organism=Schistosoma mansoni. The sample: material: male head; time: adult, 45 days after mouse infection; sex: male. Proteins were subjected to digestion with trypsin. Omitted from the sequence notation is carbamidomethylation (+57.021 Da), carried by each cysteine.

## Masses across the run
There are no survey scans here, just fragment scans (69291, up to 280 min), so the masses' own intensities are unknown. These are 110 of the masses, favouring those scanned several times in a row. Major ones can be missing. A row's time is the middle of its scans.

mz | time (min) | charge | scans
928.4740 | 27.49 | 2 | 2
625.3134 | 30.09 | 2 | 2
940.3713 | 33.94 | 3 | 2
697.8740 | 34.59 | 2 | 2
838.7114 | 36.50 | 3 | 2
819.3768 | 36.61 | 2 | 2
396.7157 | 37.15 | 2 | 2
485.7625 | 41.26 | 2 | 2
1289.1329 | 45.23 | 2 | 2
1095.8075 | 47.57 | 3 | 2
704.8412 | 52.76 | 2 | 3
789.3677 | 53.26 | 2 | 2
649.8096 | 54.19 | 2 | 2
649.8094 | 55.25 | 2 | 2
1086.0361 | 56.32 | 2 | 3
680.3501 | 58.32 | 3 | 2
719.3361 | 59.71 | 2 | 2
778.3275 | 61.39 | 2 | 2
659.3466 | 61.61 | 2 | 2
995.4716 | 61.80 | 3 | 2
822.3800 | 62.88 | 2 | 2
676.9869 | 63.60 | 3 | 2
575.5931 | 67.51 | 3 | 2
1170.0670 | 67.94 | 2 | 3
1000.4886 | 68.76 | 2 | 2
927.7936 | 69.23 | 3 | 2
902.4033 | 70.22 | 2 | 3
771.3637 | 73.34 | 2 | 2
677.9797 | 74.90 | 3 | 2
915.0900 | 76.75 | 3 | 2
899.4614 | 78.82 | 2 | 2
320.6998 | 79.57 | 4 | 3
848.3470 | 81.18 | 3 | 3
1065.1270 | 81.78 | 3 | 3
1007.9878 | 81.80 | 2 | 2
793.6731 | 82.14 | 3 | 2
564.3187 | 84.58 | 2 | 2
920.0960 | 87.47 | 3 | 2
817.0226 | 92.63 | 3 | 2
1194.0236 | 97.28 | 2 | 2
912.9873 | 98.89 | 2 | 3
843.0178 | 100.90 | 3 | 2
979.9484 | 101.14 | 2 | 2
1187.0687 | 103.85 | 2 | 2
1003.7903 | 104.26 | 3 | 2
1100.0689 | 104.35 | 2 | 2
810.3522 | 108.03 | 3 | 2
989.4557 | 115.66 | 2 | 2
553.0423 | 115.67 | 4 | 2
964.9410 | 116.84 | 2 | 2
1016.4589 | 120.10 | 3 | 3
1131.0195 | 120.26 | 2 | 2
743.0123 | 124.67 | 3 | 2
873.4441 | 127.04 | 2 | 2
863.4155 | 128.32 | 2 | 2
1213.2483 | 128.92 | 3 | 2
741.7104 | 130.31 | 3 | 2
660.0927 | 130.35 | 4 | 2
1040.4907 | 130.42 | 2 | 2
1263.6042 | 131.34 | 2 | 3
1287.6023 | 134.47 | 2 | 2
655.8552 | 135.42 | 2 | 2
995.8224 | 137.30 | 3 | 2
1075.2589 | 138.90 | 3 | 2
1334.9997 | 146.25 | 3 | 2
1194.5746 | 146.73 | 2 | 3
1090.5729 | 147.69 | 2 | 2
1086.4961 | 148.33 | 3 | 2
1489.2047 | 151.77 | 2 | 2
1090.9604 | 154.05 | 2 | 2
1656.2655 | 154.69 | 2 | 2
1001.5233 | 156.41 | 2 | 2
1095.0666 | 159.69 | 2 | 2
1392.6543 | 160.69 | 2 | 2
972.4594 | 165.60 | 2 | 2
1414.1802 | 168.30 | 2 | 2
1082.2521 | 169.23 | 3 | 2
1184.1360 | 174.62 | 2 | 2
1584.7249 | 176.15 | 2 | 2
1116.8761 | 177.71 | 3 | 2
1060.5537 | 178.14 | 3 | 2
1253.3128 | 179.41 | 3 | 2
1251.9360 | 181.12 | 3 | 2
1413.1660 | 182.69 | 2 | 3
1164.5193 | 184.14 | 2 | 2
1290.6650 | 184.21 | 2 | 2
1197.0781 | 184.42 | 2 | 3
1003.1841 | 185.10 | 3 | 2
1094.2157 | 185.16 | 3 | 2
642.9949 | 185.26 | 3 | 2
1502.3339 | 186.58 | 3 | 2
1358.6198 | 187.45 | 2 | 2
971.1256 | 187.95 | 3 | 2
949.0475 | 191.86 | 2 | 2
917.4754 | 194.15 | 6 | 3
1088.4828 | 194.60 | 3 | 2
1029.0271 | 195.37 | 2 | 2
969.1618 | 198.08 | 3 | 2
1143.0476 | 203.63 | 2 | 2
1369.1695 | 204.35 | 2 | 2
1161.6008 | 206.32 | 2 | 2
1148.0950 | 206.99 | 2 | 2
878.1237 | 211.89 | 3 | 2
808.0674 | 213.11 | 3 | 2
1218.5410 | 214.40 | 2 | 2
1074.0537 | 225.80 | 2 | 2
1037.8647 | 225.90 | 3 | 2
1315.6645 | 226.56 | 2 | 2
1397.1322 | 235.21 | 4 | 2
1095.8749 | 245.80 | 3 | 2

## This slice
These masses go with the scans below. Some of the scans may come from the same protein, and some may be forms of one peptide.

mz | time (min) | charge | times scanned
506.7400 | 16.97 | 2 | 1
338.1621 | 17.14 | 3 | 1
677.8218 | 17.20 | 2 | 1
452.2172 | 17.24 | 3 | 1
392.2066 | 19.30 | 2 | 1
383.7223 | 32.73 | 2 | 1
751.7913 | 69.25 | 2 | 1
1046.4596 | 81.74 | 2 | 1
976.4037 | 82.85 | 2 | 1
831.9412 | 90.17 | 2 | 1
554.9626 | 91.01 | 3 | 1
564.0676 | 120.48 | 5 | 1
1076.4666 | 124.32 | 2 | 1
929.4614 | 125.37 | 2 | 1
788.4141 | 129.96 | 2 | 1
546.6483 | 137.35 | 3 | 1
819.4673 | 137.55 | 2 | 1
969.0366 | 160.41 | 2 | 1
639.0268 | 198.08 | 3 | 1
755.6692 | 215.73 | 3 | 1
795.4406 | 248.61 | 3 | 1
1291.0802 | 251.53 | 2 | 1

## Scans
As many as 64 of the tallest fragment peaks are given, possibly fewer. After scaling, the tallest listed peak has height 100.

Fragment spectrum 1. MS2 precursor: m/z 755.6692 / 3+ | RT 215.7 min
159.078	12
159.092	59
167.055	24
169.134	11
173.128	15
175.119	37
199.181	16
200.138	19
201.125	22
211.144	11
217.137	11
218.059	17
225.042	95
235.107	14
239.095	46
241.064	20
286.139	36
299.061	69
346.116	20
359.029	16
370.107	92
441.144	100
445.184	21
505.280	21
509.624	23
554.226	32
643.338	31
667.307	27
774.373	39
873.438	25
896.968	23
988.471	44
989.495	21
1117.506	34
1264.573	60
Putative IDs:
1) DGLIDDWDAFEDVMSHMLR (prob. 90%)
Source protein: Actin-like protein 6, acl6 (G4LXV8)
Labelled peaks: 159.092 (W immonium), 175.119 (y1), 286.139 (b3), 643.338 (y5), 774.373 (y6), 873.438 (y7), 988.471 (y8), 1117.506 (y9), 1264.573 (y10)

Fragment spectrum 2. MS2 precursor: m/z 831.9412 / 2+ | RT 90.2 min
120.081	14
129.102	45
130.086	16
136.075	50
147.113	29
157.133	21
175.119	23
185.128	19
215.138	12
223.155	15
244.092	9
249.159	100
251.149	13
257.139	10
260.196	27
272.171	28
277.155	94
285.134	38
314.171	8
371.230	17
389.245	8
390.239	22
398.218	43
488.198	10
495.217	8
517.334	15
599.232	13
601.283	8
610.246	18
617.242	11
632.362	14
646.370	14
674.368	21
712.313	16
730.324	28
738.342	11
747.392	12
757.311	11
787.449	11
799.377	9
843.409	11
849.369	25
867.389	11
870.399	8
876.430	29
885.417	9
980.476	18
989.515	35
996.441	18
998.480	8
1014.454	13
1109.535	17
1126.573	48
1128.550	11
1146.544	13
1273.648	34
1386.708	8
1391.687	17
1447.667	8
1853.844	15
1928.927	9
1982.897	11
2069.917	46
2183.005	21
Putative IDs:
1) YIIFHIEDDKEIK (prob. 99%)
Source protein: Cofilin, actophorin, putative (G4LX89)
Labelled peaks: 120.081 (F immonium), 129.102 (y1-H2O), 130.086 (y1-NH3), 136.075 (Y immonium), 147.113 (y1), 223.155 (int(HI-CO)), 249.159 (a2), 251.149 (int(HI)), 257.139 (int(FH-CO)), 260.196 (y2), 277.155 (b2), 285.134 (int(FH)), 371.230 (y3-H2O), 390.239 (b3), 398.218 (int(IFH)), 488.198 (int(EDDK)), 495.217 (int(HIED)), 517.334 (y4), 632.362 (y5), 646.370 (a5), 674.368 (b5), 747.392 (y6), 787.449 (b6), 876.430 (y7), 989.515 (y8), 1126.573 (y9), 1146.544 (b9), 1273.648 (y10)

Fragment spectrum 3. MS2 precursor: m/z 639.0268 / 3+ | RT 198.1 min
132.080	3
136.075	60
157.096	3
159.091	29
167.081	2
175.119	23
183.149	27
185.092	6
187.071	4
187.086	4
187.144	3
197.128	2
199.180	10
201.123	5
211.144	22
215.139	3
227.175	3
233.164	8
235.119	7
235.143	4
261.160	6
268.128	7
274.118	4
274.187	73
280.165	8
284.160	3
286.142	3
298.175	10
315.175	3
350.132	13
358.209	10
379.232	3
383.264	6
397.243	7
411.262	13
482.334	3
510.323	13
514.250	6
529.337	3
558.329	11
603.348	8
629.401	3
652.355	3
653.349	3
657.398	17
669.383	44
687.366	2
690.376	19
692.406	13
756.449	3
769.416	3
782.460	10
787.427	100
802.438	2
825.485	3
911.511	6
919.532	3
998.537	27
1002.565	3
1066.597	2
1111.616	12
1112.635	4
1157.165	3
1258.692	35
Putative IDs:
1) VPSLIFVSWVPSTLDVR (prob. 99%)
Source protein: Cofilin, actophorin, putative (G4LX89)
Labelled peaks: 157.096 (int(PS-CO)), 159.091 (W immonium), 167.081 (int(PS-H2O)), 175.119 (y1), 185.092 (int(PS)), 187.144 (int(TL-CO)), 197.128 (b2), 199.180 (int(LI-CO)), 201.123 (int(SL)), 215.139 (int(TL)), 227.175 (int(LI)), 233.164 (int(IF-CO)), 261.160 (int(IF)), 268.128 (int(PST-H2O)), 274.118 (int(SW)), 274.187 (y2), 280.165 (int(PSL-H2O)), 284.160 (b3), 286.142 (int(PST)), 298.175 (int(PSL)), 379.232 (b4-H2O), 397.243 (b4), 411.262 (int(PSLI)), 482.334 (a5), 510.323 (b5), 514.250 (int(PSTLD)), 558.329 (int(PSLIF)), 603.348 (y5), 629.401 (a6), 657.398 (b6), 690.376 (y6), 769.416 (y7-H2O), 787.427 (y7), 825.485 (b8-H2O), 1258.692 (y11)

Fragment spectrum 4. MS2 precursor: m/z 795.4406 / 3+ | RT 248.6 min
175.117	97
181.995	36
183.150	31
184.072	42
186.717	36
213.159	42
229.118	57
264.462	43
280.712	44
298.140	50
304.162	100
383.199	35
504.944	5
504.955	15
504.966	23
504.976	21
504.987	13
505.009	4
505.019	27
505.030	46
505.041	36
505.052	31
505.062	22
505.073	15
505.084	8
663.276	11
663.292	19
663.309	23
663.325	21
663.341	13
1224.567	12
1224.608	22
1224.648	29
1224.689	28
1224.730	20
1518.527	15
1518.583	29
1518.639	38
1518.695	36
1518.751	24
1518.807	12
Putative IDs: no confident match

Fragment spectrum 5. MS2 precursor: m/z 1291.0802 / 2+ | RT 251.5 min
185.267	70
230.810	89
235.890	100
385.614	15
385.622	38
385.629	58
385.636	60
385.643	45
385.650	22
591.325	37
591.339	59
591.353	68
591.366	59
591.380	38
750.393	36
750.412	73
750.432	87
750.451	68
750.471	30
Putative IDs:
1) HSASAEVKIDEEEMNCCFRLR (prob. 55%)
Source protein: C2 NT-type domain-containing protein (G4VLA4), if the peptide is right
Labelled peaks: 591.366 (y4)

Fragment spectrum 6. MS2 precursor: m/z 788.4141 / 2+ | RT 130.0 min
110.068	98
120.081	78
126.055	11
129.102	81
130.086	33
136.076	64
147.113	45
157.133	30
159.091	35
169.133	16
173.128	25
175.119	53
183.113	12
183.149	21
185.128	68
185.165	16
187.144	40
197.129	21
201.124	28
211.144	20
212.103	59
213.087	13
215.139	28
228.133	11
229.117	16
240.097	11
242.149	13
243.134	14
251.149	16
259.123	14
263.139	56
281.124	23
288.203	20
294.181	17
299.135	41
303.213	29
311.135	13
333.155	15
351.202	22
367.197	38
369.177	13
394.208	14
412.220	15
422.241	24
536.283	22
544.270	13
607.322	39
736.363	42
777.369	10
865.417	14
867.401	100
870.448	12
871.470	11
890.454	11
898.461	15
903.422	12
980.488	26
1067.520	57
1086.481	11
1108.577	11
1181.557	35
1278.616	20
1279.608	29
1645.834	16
Putative IDs:
1) LALPNSIMEANAGFK (prob. 99%)
Source protein: C2 NT-type domain-containing protein (G4VLA4)
Labelled peaks: 120.081 (F immonium), 129.102 (y1-H2O), 130.086 (y1-NH3), 147.113 (y1), 157.133 (a2), 185.128 (b2), 281.124 (int(PNS-H2O)), 294.181 (y2), 299.135 (int(PNS)), 351.202 (y3), 412.220 (int(LPNS)), 422.241 (y4), 536.283 (y5), 607.322 (y6), 736.363 (y7), 867.401 (y8), 980.488 (y9), 1067.520 (y10), 1181.557 (y11), 1278.616 (y12), 1279.608 (y12 M+1)

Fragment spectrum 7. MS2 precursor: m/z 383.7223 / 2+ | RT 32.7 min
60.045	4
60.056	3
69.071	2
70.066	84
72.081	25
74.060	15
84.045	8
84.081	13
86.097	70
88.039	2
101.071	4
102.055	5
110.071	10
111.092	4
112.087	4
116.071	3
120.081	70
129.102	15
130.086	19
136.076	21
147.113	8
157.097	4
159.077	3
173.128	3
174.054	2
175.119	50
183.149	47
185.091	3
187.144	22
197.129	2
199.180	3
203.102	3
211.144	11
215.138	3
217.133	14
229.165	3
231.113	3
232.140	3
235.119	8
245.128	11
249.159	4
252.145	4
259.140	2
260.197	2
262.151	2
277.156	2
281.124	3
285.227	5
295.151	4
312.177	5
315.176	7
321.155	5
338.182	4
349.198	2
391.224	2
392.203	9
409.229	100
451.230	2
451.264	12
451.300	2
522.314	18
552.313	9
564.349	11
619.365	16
Putative IDs: unassigned

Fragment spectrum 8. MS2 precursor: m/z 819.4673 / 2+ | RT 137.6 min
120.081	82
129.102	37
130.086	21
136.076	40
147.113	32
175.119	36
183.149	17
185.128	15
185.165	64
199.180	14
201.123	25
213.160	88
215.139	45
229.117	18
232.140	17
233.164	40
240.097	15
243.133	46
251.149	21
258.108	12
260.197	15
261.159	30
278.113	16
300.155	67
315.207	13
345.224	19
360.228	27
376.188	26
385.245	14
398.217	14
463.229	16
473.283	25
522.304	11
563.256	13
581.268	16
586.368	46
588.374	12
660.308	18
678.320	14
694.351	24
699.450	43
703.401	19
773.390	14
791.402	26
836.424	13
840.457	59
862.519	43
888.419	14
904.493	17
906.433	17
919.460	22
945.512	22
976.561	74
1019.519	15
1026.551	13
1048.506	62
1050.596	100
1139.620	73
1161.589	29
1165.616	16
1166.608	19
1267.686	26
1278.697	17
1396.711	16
Putative IDs:
1) VLFLDPIHDNTLIK (prob. 99%)
Source protein: C2 NT-type domain-containing protein (G4VLA4)
Labelled peaks: 120.081 (F immonium), 129.102 (y1-H2O), 130.086 (y1-NH3), 147.113 (y1), 185.165 (a2), 213.160 (b2), 260.197 (y2), 360.228 (b3), 376.188 (int(FLD)), 463.229 (int(DPIH)), 588.374 (y5), 678.320 (int(PIHDNT)), 703.401 (y6), 840.457 (y7), 1050.596 (y9), 1165.616 (y10), 1278.697 (y11)

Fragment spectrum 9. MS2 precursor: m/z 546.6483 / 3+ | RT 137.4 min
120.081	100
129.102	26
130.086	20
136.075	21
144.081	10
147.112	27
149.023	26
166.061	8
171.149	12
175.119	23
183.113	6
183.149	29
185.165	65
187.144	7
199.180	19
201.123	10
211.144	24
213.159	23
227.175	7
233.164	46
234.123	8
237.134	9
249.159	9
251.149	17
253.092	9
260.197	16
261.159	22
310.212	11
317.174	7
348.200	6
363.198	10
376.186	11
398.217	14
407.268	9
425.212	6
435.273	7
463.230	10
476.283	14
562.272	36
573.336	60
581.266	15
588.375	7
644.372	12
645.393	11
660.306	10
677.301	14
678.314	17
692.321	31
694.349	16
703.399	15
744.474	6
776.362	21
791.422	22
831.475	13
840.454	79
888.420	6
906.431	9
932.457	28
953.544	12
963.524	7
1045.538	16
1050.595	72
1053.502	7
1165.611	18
The same neutral mass as scan 8, at another charge and at about the same time. Shared peaks include scan 8's b2, y1, y2, y5, y6, y7, y9 and y10.
Putative IDs:
1) VLFLDPIHDNTLIK (prob. 99%)
Source protein: C2 NT-type domain-containing protein (G4VLA4)
Labelled peaks: 120.081 (F immonium), 129.102 (y1-H2O), 130.086 (y1-NH3), 147.112 (y1), 185.165 (a2), 187.144 (y3++), 213.159 (b2), 260.197 (y2), 348.200 (int(PIH)), 376.186 (int(FLD)), 463.230 (int(DPIH)), 588.375 (y5), 703.399 (y6), 840.454 (y7), 953.544 (y8), 1050.595 (y9), 1165.611 (y10)

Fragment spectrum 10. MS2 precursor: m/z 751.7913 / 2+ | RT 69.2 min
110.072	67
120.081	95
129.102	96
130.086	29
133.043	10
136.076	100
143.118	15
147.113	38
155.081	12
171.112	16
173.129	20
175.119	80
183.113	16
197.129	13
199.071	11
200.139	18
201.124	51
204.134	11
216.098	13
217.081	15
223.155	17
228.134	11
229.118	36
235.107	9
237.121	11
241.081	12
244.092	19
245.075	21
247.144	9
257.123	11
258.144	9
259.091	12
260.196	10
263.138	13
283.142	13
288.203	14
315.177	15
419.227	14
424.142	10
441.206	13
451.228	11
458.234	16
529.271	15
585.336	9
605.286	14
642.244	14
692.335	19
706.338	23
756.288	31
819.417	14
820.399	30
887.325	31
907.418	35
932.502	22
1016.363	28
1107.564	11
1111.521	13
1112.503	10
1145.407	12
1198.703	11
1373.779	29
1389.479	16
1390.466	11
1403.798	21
Putative IDs:
1) IDEEEMNCCFR (prob. 99%)
Source protein: C2 NT-type domain-containing protein (G4VLA4)
Labelled peaks: 120.081 (F immonium), 133.043 (C(cam) immonium), 175.119 (y1), 201.124 (a2), 229.118 (b2), 642.244 (y4), 756.288 (y5), 887.325 (y6), 1016.363 (y7), 1145.407 (y8), 1389.479 (y10)

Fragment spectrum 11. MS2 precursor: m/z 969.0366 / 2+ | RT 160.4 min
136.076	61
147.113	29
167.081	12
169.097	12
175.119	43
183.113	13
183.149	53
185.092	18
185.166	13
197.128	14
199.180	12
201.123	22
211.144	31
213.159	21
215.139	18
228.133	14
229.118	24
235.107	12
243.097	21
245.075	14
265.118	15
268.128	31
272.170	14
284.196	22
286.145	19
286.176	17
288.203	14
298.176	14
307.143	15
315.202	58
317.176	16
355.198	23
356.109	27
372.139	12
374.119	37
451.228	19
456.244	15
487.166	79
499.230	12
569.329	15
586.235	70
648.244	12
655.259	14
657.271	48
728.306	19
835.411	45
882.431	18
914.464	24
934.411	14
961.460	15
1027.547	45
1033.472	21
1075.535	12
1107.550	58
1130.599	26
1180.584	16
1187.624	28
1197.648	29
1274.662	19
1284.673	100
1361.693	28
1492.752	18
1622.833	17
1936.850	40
Putative IDs:
1) IDIPSTLGIIGNEEGLPAK (prob. 90%)
Source protein: Actin-like protein 6, acl6 (G4LXV8)
Labelled peaks: 147.113 (y1), 201.123 (a2), 229.118 (b2), 298.176 (y3-NH3), 315.202 (y3), 914.464 (y9), 1027.547 (y10), 1197.648 (y12), 1492.752 (b15-NH3)
Likely interfering peptide: LVAYMSSGPVVPMVFEGR [z=2] - 175.119 (y1), 213.159 (b2), 284.196 (b3), 835.411 (y7), 1130.599 (y10), 1187.624 (y11), 1274.662 (y12), 1361.693 (y13)

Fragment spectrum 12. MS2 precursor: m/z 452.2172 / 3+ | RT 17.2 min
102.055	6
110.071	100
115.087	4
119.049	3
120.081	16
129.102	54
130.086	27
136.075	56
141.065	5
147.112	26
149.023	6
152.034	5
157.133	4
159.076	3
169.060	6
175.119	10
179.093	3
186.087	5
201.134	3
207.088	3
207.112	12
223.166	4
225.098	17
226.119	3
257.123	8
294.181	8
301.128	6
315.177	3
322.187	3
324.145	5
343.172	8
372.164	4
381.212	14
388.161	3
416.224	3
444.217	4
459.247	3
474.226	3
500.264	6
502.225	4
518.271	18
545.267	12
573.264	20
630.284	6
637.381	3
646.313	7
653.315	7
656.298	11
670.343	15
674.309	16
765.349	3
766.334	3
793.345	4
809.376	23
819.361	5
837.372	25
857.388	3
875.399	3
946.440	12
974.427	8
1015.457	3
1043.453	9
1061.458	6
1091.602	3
Putative IDs:
1) ADRTETYHSFK (prob. 99%)
Source protein: Cofilin, actophorin, putative (G4LX89)
Labelled peaks: 102.055 (E immonium), 110.071 (H immonium), 120.081 (F immonium), 129.102 (y1-H2O), 130.086 (y1-NH3), 136.075 (Y immonium), 147.112 (y1), 159.076 (a2), 169.060 (b2-H2O), 207.088 (int(HS-H2O)), 225.098 (int(HS)), 294.181 (y2), 301.128 (int(YH)), 315.177 (a3), 343.172 (b3), 372.164 (int(HSF)), 381.212 (y3), 388.161 (int(YHS)), 416.224 (a4), 444.217 (b4), 500.264 (y4-H2O), 502.225 (int(DRTE)), 518.271 (y4), 545.267 (a5), 573.264 (b5), 646.313 (a6), 656.298 (b6-H2O), 674.309 (b6), 765.349 (y6-NH3), 809.376 (a7), 819.361 (b7-H2O), 837.372 (b7), 946.440 (a8), 974.427 (b8), 1043.453 (b9-H2O), 1061.458 (b9)

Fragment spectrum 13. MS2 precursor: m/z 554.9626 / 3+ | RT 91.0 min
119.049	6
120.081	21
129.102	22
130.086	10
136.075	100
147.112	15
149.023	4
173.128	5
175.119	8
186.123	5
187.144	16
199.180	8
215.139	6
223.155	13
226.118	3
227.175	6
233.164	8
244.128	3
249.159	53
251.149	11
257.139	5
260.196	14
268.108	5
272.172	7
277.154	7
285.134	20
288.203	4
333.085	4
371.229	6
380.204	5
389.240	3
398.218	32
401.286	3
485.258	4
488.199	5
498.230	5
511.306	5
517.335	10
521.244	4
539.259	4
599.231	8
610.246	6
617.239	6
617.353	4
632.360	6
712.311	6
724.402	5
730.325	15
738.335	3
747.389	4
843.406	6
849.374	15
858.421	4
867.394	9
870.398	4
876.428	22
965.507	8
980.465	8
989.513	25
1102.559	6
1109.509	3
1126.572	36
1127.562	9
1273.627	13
Same neutral mass as scan 2, in a different charge state. Recurring here: that scan's y1, y2, y4, y5, y6, y7, y8 and y9.
Putative IDs:
1) YIIFHIEDDKEIK (prob. 99%)
Source protein: Cofilin, actophorin, putative (G4LX89)
Labelled peaks: 120.081 (F immonium), 129.102 (y1-H2O), 130.086 (y1-NH3), 136.075 (Y immonium), 147.112 (y1), 199.180 (int(II-CO)), 223.155 (int(HI-CO)), 227.175 (int(II)), 244.128 (int(DK)), 249.159 (a2), 251.149 (int(HI)), 257.139 (int(FH-CO)), 260.196 (y2), 277.154 (b2), 285.134 (int(FH)), 371.229 (y3-H2O), 389.240 (y3), 398.218 (int(IFH)), 488.199 (int(EDDK)), 517.335 (y4), 632.360 (y5), 747.389 (y6), 858.421 (y7-H2O), 876.428 (y7), 989.513 (y8), 1126.572 (y9)

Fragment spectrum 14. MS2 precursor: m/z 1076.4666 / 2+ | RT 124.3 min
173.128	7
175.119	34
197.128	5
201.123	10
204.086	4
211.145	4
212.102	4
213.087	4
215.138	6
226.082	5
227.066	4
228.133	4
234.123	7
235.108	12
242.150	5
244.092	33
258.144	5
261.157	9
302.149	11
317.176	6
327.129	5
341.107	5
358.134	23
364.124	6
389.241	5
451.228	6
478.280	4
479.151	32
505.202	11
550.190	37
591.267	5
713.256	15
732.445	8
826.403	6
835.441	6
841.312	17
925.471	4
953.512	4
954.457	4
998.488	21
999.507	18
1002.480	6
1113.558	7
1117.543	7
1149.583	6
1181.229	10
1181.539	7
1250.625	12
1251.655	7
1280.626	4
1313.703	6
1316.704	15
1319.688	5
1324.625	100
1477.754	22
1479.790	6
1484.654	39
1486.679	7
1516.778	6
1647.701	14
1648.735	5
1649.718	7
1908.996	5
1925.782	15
Putative IDs:
1) DQNFYCPNDYQTQFGVR (prob. 99%)
Source protein: Actin binding LIM protein family member 2-related (A0A3Q0KBE1)
Labelled peaks: 175.119 (y1), 212.102 (int(PN)), 226.082 (b2-H2O), 227.066 (b2-NH3), 244.092 (b2), 327.129 (int(PND)), 341.107 (b3-NH3), 358.134 (b3), 478.280 (y4), 505.202 (b4), 835.441 (y7), 998.488 (y8), 1324.625 (y11), 1484.654 (y12), 1647.701 (y13)

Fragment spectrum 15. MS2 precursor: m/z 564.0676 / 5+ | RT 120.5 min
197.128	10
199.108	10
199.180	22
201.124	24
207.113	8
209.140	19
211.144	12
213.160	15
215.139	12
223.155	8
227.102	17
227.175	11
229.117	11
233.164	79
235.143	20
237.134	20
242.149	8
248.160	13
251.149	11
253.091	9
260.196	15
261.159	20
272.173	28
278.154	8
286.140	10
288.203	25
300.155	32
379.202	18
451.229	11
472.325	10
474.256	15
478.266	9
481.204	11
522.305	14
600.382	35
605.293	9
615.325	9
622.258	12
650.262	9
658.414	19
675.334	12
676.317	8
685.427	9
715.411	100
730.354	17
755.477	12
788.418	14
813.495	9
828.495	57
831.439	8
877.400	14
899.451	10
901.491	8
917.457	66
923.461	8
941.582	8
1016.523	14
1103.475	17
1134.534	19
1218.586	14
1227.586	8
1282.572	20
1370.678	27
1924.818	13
Putative IDs:
1) FIWDDIHINHDKPEYYDHVTMK (prob. 90%)
Source protein: C2 NT-type domain-containing protein (G4VLA4)
Labelled peaks: 233.164 (a2), 261.159 (b2), 278.154 (y2), 379.202 (y3), 478.266 (y4), 615.325 (y5), 676.317 (y16+++), 730.354 (y6), 1282.572 (y10)

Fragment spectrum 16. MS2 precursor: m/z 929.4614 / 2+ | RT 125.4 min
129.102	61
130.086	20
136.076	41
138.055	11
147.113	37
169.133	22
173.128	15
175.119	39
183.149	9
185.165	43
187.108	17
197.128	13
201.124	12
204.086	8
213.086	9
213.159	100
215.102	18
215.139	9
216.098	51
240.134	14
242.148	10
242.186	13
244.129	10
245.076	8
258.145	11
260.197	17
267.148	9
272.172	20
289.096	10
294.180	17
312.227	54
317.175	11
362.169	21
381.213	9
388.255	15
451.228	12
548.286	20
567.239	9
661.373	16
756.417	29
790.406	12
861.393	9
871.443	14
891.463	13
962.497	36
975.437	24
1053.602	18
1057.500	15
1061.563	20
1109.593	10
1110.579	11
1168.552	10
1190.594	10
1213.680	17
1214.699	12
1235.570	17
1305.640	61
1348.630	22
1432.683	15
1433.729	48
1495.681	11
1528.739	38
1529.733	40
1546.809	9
Putative IDs:
1) TNLPPVSTSYENYMLK isolated at M+1 (prob. 80%)
Source protein: Actin-like protein 6, acl6 (G4LXV8), if the peptide is right
Labelled peaks: 129.102 (y1-H2O), 130.086 (y1-NH3), 136.076 (Y immonium), 147.113 (y1), 216.098 (b2), 242.186 (y2-H2O), 260.197 (y2), 1235.570 (y10), 1528.739 (y13), 1529.733 (y13 M+1)

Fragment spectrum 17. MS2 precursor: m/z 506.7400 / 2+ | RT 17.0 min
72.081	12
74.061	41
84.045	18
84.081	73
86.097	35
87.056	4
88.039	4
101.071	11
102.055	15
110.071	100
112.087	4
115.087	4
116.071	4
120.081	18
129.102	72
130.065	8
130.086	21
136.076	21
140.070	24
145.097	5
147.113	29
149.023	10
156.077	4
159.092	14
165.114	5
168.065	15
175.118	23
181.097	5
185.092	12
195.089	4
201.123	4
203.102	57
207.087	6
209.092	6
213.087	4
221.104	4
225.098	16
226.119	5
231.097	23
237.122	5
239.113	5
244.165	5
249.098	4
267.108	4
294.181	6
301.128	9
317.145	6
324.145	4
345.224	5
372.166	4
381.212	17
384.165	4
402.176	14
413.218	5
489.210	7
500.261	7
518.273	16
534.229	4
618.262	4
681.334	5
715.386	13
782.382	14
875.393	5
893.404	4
Relative to scan 12, this peptide measures about 342.16 Da lighter. Shared peaks include that scan's y1, y2, y3 and y4. Moved by the same mass: that scan's b5 to 231.097 (b2 here).
Putative IDs:
1) TETYHSFK (prob. 99%)
Source protein: Cofilin, actophorin, putative (G4LX89)
Labelled peaks: 74.061 (a1), 84.045 (E-H2O immonium), 84.081 (K-NH3 immonium), 102.055 (E immonium), 110.071 (H immonium), 120.081 (F immonium), 129.102 (y1-H2O), 130.086 (y1-NH3), 136.076 (Y immonium), 147.113 (y1), 203.102 (a2), 207.087 (int(HS-H2O)), 213.087 (b2-H2O), 225.098 (int(HS)), 231.097 (b2), 294.181 (y2), 301.128 (int(YH)), 372.166 (int(HSF)), 381.212 (y3), 384.165 (int(TYH-H2O)), 402.176 (int(TYH)), 489.210 (int(TYHS)), 500.261 (y4-H2O), 518.273 (y4), 681.334 (y5), 782.382 (y6)

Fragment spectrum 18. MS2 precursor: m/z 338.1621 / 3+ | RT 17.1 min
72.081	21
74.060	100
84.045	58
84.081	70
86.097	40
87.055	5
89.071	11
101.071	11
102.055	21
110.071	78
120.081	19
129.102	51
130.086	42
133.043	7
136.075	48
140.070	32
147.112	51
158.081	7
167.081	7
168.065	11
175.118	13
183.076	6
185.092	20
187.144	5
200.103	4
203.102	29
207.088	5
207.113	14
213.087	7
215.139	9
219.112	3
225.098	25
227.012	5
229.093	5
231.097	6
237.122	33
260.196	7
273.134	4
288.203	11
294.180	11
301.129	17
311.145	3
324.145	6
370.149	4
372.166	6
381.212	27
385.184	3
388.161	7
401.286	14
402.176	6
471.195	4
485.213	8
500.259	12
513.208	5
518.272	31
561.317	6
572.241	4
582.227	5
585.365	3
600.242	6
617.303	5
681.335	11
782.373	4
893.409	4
The same neutral mass as scan 17, at another charge and at about the same time. The peaks in common include scan 17's b2, y1, y2, y3, y4, y5 and y6.
Putative IDs:
1) TETYHSFK (prob. 99%)
Source protein: Cofilin, actophorin, putative (G4LX89)
Labelled peaks: 74.060 (y1++), 84.045 (E-H2O immonium), 84.081 (K-NH3 immonium), 102.055 (E immonium), 110.071 (H immonium), 120.081 (F immonium), 129.102 (y1-H2O), 130.086 (y1-NH3), 136.075 (Y immonium), 147.112 (y1), 203.102 (a2), 207.088 (int(HS-H2O)), 213.087 (b2-H2O), 225.098 (int(HS)), 231.097 (b2), 273.134 (int(YH-CO)), 294.180 (y2), 301.129 (int(YH)), 370.149 (int(YHS-H2O)), 372.166 (int(HSF)), 381.212 (y3), 388.161 (int(YHS)), 402.176 (int(TYH)), 500.259 (y4-H2O), 518.272 (y4), 681.335 (y5), 782.373 (y6), 893.409 (y7-H2O)

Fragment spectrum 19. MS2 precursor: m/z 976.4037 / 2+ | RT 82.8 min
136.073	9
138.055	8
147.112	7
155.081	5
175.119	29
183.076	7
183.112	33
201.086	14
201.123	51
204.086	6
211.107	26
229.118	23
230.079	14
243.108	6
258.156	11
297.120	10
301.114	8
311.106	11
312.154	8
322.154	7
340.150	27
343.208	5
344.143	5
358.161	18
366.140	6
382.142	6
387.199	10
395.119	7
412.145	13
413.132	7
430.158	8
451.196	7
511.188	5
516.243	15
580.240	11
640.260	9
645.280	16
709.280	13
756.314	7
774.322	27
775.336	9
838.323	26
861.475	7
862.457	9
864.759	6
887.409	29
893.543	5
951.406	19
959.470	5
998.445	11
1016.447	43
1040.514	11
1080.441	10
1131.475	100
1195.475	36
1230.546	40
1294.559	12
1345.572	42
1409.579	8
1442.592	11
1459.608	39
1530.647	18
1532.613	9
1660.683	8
Putative IDs:
1) EVEANDVDEIEEEEM[+15.9949]R (prob. 99%)
Source protein: Cofilin, actophorin, putative (G4LX89)
Labelled peaks: 175.119 (y1), 201.123 (a2), 211.107 (b2-H2O), 229.118 (b2), 258.156 (y2-CH4SO), 301.114 (int(AND)), 322.154 (y2), 340.150 (b3-H2O), 344.143 (int(VDE)), 358.161 (b3), 387.199 (y3-CH4SO), 430.158 (int(EAND)), 451.196 (y3), 516.243 (y4-CH4SO), 580.240 (y4), 640.260 (b6-H2O), 645.280 (y5-CH4SO), 709.280 (y5), 774.322 (y6-CH4SO), 838.323 (y6), 887.409 (y7-CH4SO), 951.406 (y7), 1016.447 (y8-CH4SO), 1080.441 (y8), 1131.475 (y9-CH4SO), 1195.475 (y9), 1230.546 (y10-CH4SO), 1345.572 (y11-CH4SO), 1409.579 (y11), 1459.608 (y12-CH4SO), 1530.647 (y13-CH4SO)

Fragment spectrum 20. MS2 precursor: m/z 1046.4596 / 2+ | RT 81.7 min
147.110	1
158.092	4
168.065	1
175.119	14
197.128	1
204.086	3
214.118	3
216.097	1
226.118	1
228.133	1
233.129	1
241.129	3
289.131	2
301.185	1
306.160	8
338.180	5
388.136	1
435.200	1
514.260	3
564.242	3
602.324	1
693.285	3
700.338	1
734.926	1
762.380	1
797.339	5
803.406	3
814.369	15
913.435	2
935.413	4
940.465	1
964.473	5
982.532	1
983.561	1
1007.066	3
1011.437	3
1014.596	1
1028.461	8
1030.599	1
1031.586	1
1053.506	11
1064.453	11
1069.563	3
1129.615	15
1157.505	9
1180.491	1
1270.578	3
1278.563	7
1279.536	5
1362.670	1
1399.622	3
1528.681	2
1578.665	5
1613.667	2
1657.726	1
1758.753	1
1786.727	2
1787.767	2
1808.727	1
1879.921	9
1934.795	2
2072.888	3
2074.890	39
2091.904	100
Putative IDs:
1) REVEANDVDEIEEEEMR (prob. 99%)
Source protein: Cofilin, actophorin, putative (G4LX89)
Labelled peaks: 158.092 (y1-NH3), 175.119 (y1), 289.131 (y2-NH3), 306.160 (y2), 388.136 (int(EEE)), 435.200 (y3), 514.260 (b4), 564.242 (y4), 693.285 (y5), 797.339 (b7-NH3), 814.369 (b7), 913.435 (b8), 935.413 (y7), 1011.437 (b9-NH3), 1028.461 (b9), 1064.453 (y8), 1157.505 (b10), 1270.578 (b11), 1278.563 (y10), 1399.622 (b12), 1528.681 (b13), 1578.665 (y13), 1657.726 (b14), 2091.904 (parent)

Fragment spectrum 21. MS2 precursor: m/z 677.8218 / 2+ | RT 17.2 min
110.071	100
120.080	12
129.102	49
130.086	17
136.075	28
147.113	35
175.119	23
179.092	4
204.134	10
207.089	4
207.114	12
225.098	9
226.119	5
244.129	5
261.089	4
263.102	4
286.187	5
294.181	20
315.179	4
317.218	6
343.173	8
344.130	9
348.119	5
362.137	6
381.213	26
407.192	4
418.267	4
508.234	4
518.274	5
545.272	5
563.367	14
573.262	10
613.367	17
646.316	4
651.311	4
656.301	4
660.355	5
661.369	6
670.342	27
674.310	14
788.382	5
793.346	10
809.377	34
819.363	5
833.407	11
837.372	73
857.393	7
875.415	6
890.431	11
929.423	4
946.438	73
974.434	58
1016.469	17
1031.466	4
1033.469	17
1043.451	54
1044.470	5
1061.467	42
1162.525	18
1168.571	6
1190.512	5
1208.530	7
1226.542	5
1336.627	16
Same neutral mass as scan 12, in a different charge state and at about the same time. The peaks in common include scan 12's b6, b7, b8, b9, y1, y2, y3 and y4.
Putative IDs:
1) ADRTETYHSFK (prob. 99%)
Source protein: Cofilin, actophorin, putative (G4LX89)
Labelled peaks: 110.071 (H immonium), 120.080 (F immonium), 129.102 (y1-H2O), 130.086 (y1-NH3), 136.075 (Y immonium), 147.113 (y1), 207.089 (int(HS-H2O)), 225.098 (int(HS)), 294.181 (y2), 315.179 (a3), 343.173 (b3), 381.213 (y3), 518.274 (y4), 545.272 (a5), 573.262 (b5), 646.316 (a6), 656.301 (b6-H2O), 674.310 (b6), 809.377 (a7), 819.363 (b7-H2O), 837.372 (b7), 946.438 (a8), 974.434 (b8), 1033.469 (a9), 1043.451 (b9-H2O), 1061.467 (b9), 1168.571 (y9), 1190.512 (b10-H2O), 1208.530 (b10)

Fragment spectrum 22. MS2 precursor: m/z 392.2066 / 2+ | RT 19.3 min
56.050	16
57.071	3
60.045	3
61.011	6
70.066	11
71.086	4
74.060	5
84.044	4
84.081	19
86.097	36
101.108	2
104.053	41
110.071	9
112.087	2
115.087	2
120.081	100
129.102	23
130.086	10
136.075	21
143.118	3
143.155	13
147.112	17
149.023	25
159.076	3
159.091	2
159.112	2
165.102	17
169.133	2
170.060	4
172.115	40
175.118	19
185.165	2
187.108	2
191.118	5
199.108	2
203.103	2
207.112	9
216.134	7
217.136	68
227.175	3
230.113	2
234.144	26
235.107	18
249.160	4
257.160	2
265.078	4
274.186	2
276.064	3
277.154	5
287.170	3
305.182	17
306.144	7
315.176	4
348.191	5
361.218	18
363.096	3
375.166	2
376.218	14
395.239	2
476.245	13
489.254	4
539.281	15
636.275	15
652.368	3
Putative IDs:
1) MIYAASK (prob. 99%)
Source protein: Cofilin, actophorin, putative (G4LX89)
Labelled peaks: 60.045 (S immonium), 84.081 (K-NH3 immonium), 86.097 (L/I immonium), 101.108 (K immonium), 104.053 (M immonium), 129.102 (y1-H2O), 130.086 (y1-NH3), 136.075 (Y immonium), 147.112 (y1), 216.134 (y2-H2O), 217.136 (a2), 230.113 (int(AAS)), 234.144 (y2), 287.170 (y3-H2O), 305.182 (y3), 306.144 (int(YAA)), 348.191 (int(IYA)), 376.218 (y4), 539.281 (y5), 652.368 (y6)

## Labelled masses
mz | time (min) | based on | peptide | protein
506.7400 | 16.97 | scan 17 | TETYHSFK | Cofilin, actophorin, putative (G4LX89)
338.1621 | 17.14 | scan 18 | TETYHSFK | Cofilin, actophorin, putative (G4LX89)
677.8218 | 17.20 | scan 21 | ADRTETYHSFK | Cofilin, actophorin, putative (G4LX89)
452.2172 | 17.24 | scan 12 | ADRTETYHSFK | Cofilin, actophorin, putative (G4LX89)
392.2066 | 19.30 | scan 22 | MIYAASK | Cofilin, actophorin, putative (G4LX89)
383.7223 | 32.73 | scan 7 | unassigned | -
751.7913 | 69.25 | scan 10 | IDEEEMNCCFR | C2 NT-type domain-containing protein (G4VLA4)
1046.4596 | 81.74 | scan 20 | REVEANDVDEIEEEEMR | Cofilin, actophorin, putative (G4LX89)
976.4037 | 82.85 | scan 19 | EVEANDVDEIEEEEM[+15.9949]R | Cofilin, actophorin, putative (G4LX89)
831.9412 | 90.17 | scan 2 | YIIFHIEDDKEIK | Cofilin, actophorin, putative (G4LX89)
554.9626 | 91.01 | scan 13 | YIIFHIEDDKEIK | Cofilin, actophorin, putative (G4LX89)
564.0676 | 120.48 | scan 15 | FIWDDIHINHDKPEYYDHVTMK | C2 NT-type domain-containing protein (G4VLA4)
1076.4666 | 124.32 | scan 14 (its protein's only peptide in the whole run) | DQNFYCPNDYQTQFGVR | Actin binding LIM protein family member 2-related (A0A3Q0KBE1) (rests on one peptide)
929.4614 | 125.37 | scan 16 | TNLPPVSTSYENYMLK isolated at M+1 (uncertain) | Actin-like protein 6, acl6 (G4LXV8), if the peptide is right
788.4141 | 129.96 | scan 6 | LALPNSIMEANAGFK | C2 NT-type domain-containing protein (G4VLA4)
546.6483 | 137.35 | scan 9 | VLFLDPIHDNTLIK | C2 NT-type domain-containing protein (G4VLA4)
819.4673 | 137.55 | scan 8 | VLFLDPIHDNTLIK | C2 NT-type domain-containing protein (G4VLA4)
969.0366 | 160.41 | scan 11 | IDIPSTLGIIGNEEGLPAK | Actin-like protein 6, acl6 (G4LXV8)
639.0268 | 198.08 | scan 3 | VPSLIFVSWVPSTLDVR | Cofilin, actophorin, putative (G4LX89)
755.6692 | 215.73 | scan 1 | DGLIDDWDAFEDVMSHMLR | Actin-like protein 6, acl6 (G4LXV8)
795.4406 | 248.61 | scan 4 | unassigned | -
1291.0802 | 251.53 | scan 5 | HSASAEVKIDEEEMNCCFRLR (uncertain) | C2 NT-type domain-containing protein (G4VLA4), if the peptide is right

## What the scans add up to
- Scans 1 and 11: 2 peptides of Actin-like protein 6, acl6 (G4LXV8). These scans cover residues 29-47 and 69-87 of its 409 residues. Scan 16 may belong here too.
- Scans 2, 3, 12, 13, 17, 18, 19, 20, 21 and 22: 7 peptides of Cofilin, actophorin, putative (G4LX89). These scans cover residues 26-38, 43-53, 78-94, 97-103 and 115-131 of its 135 residues.
- Scans 6, 8, 9, 10 and 15: 4 peptides of C2 NT-type domain-containing protein (G4VLA4). These scans cover residues 53-74, 126-140, 179-189 and 200-213 of its 281 residues. Scan 5 may belong here too.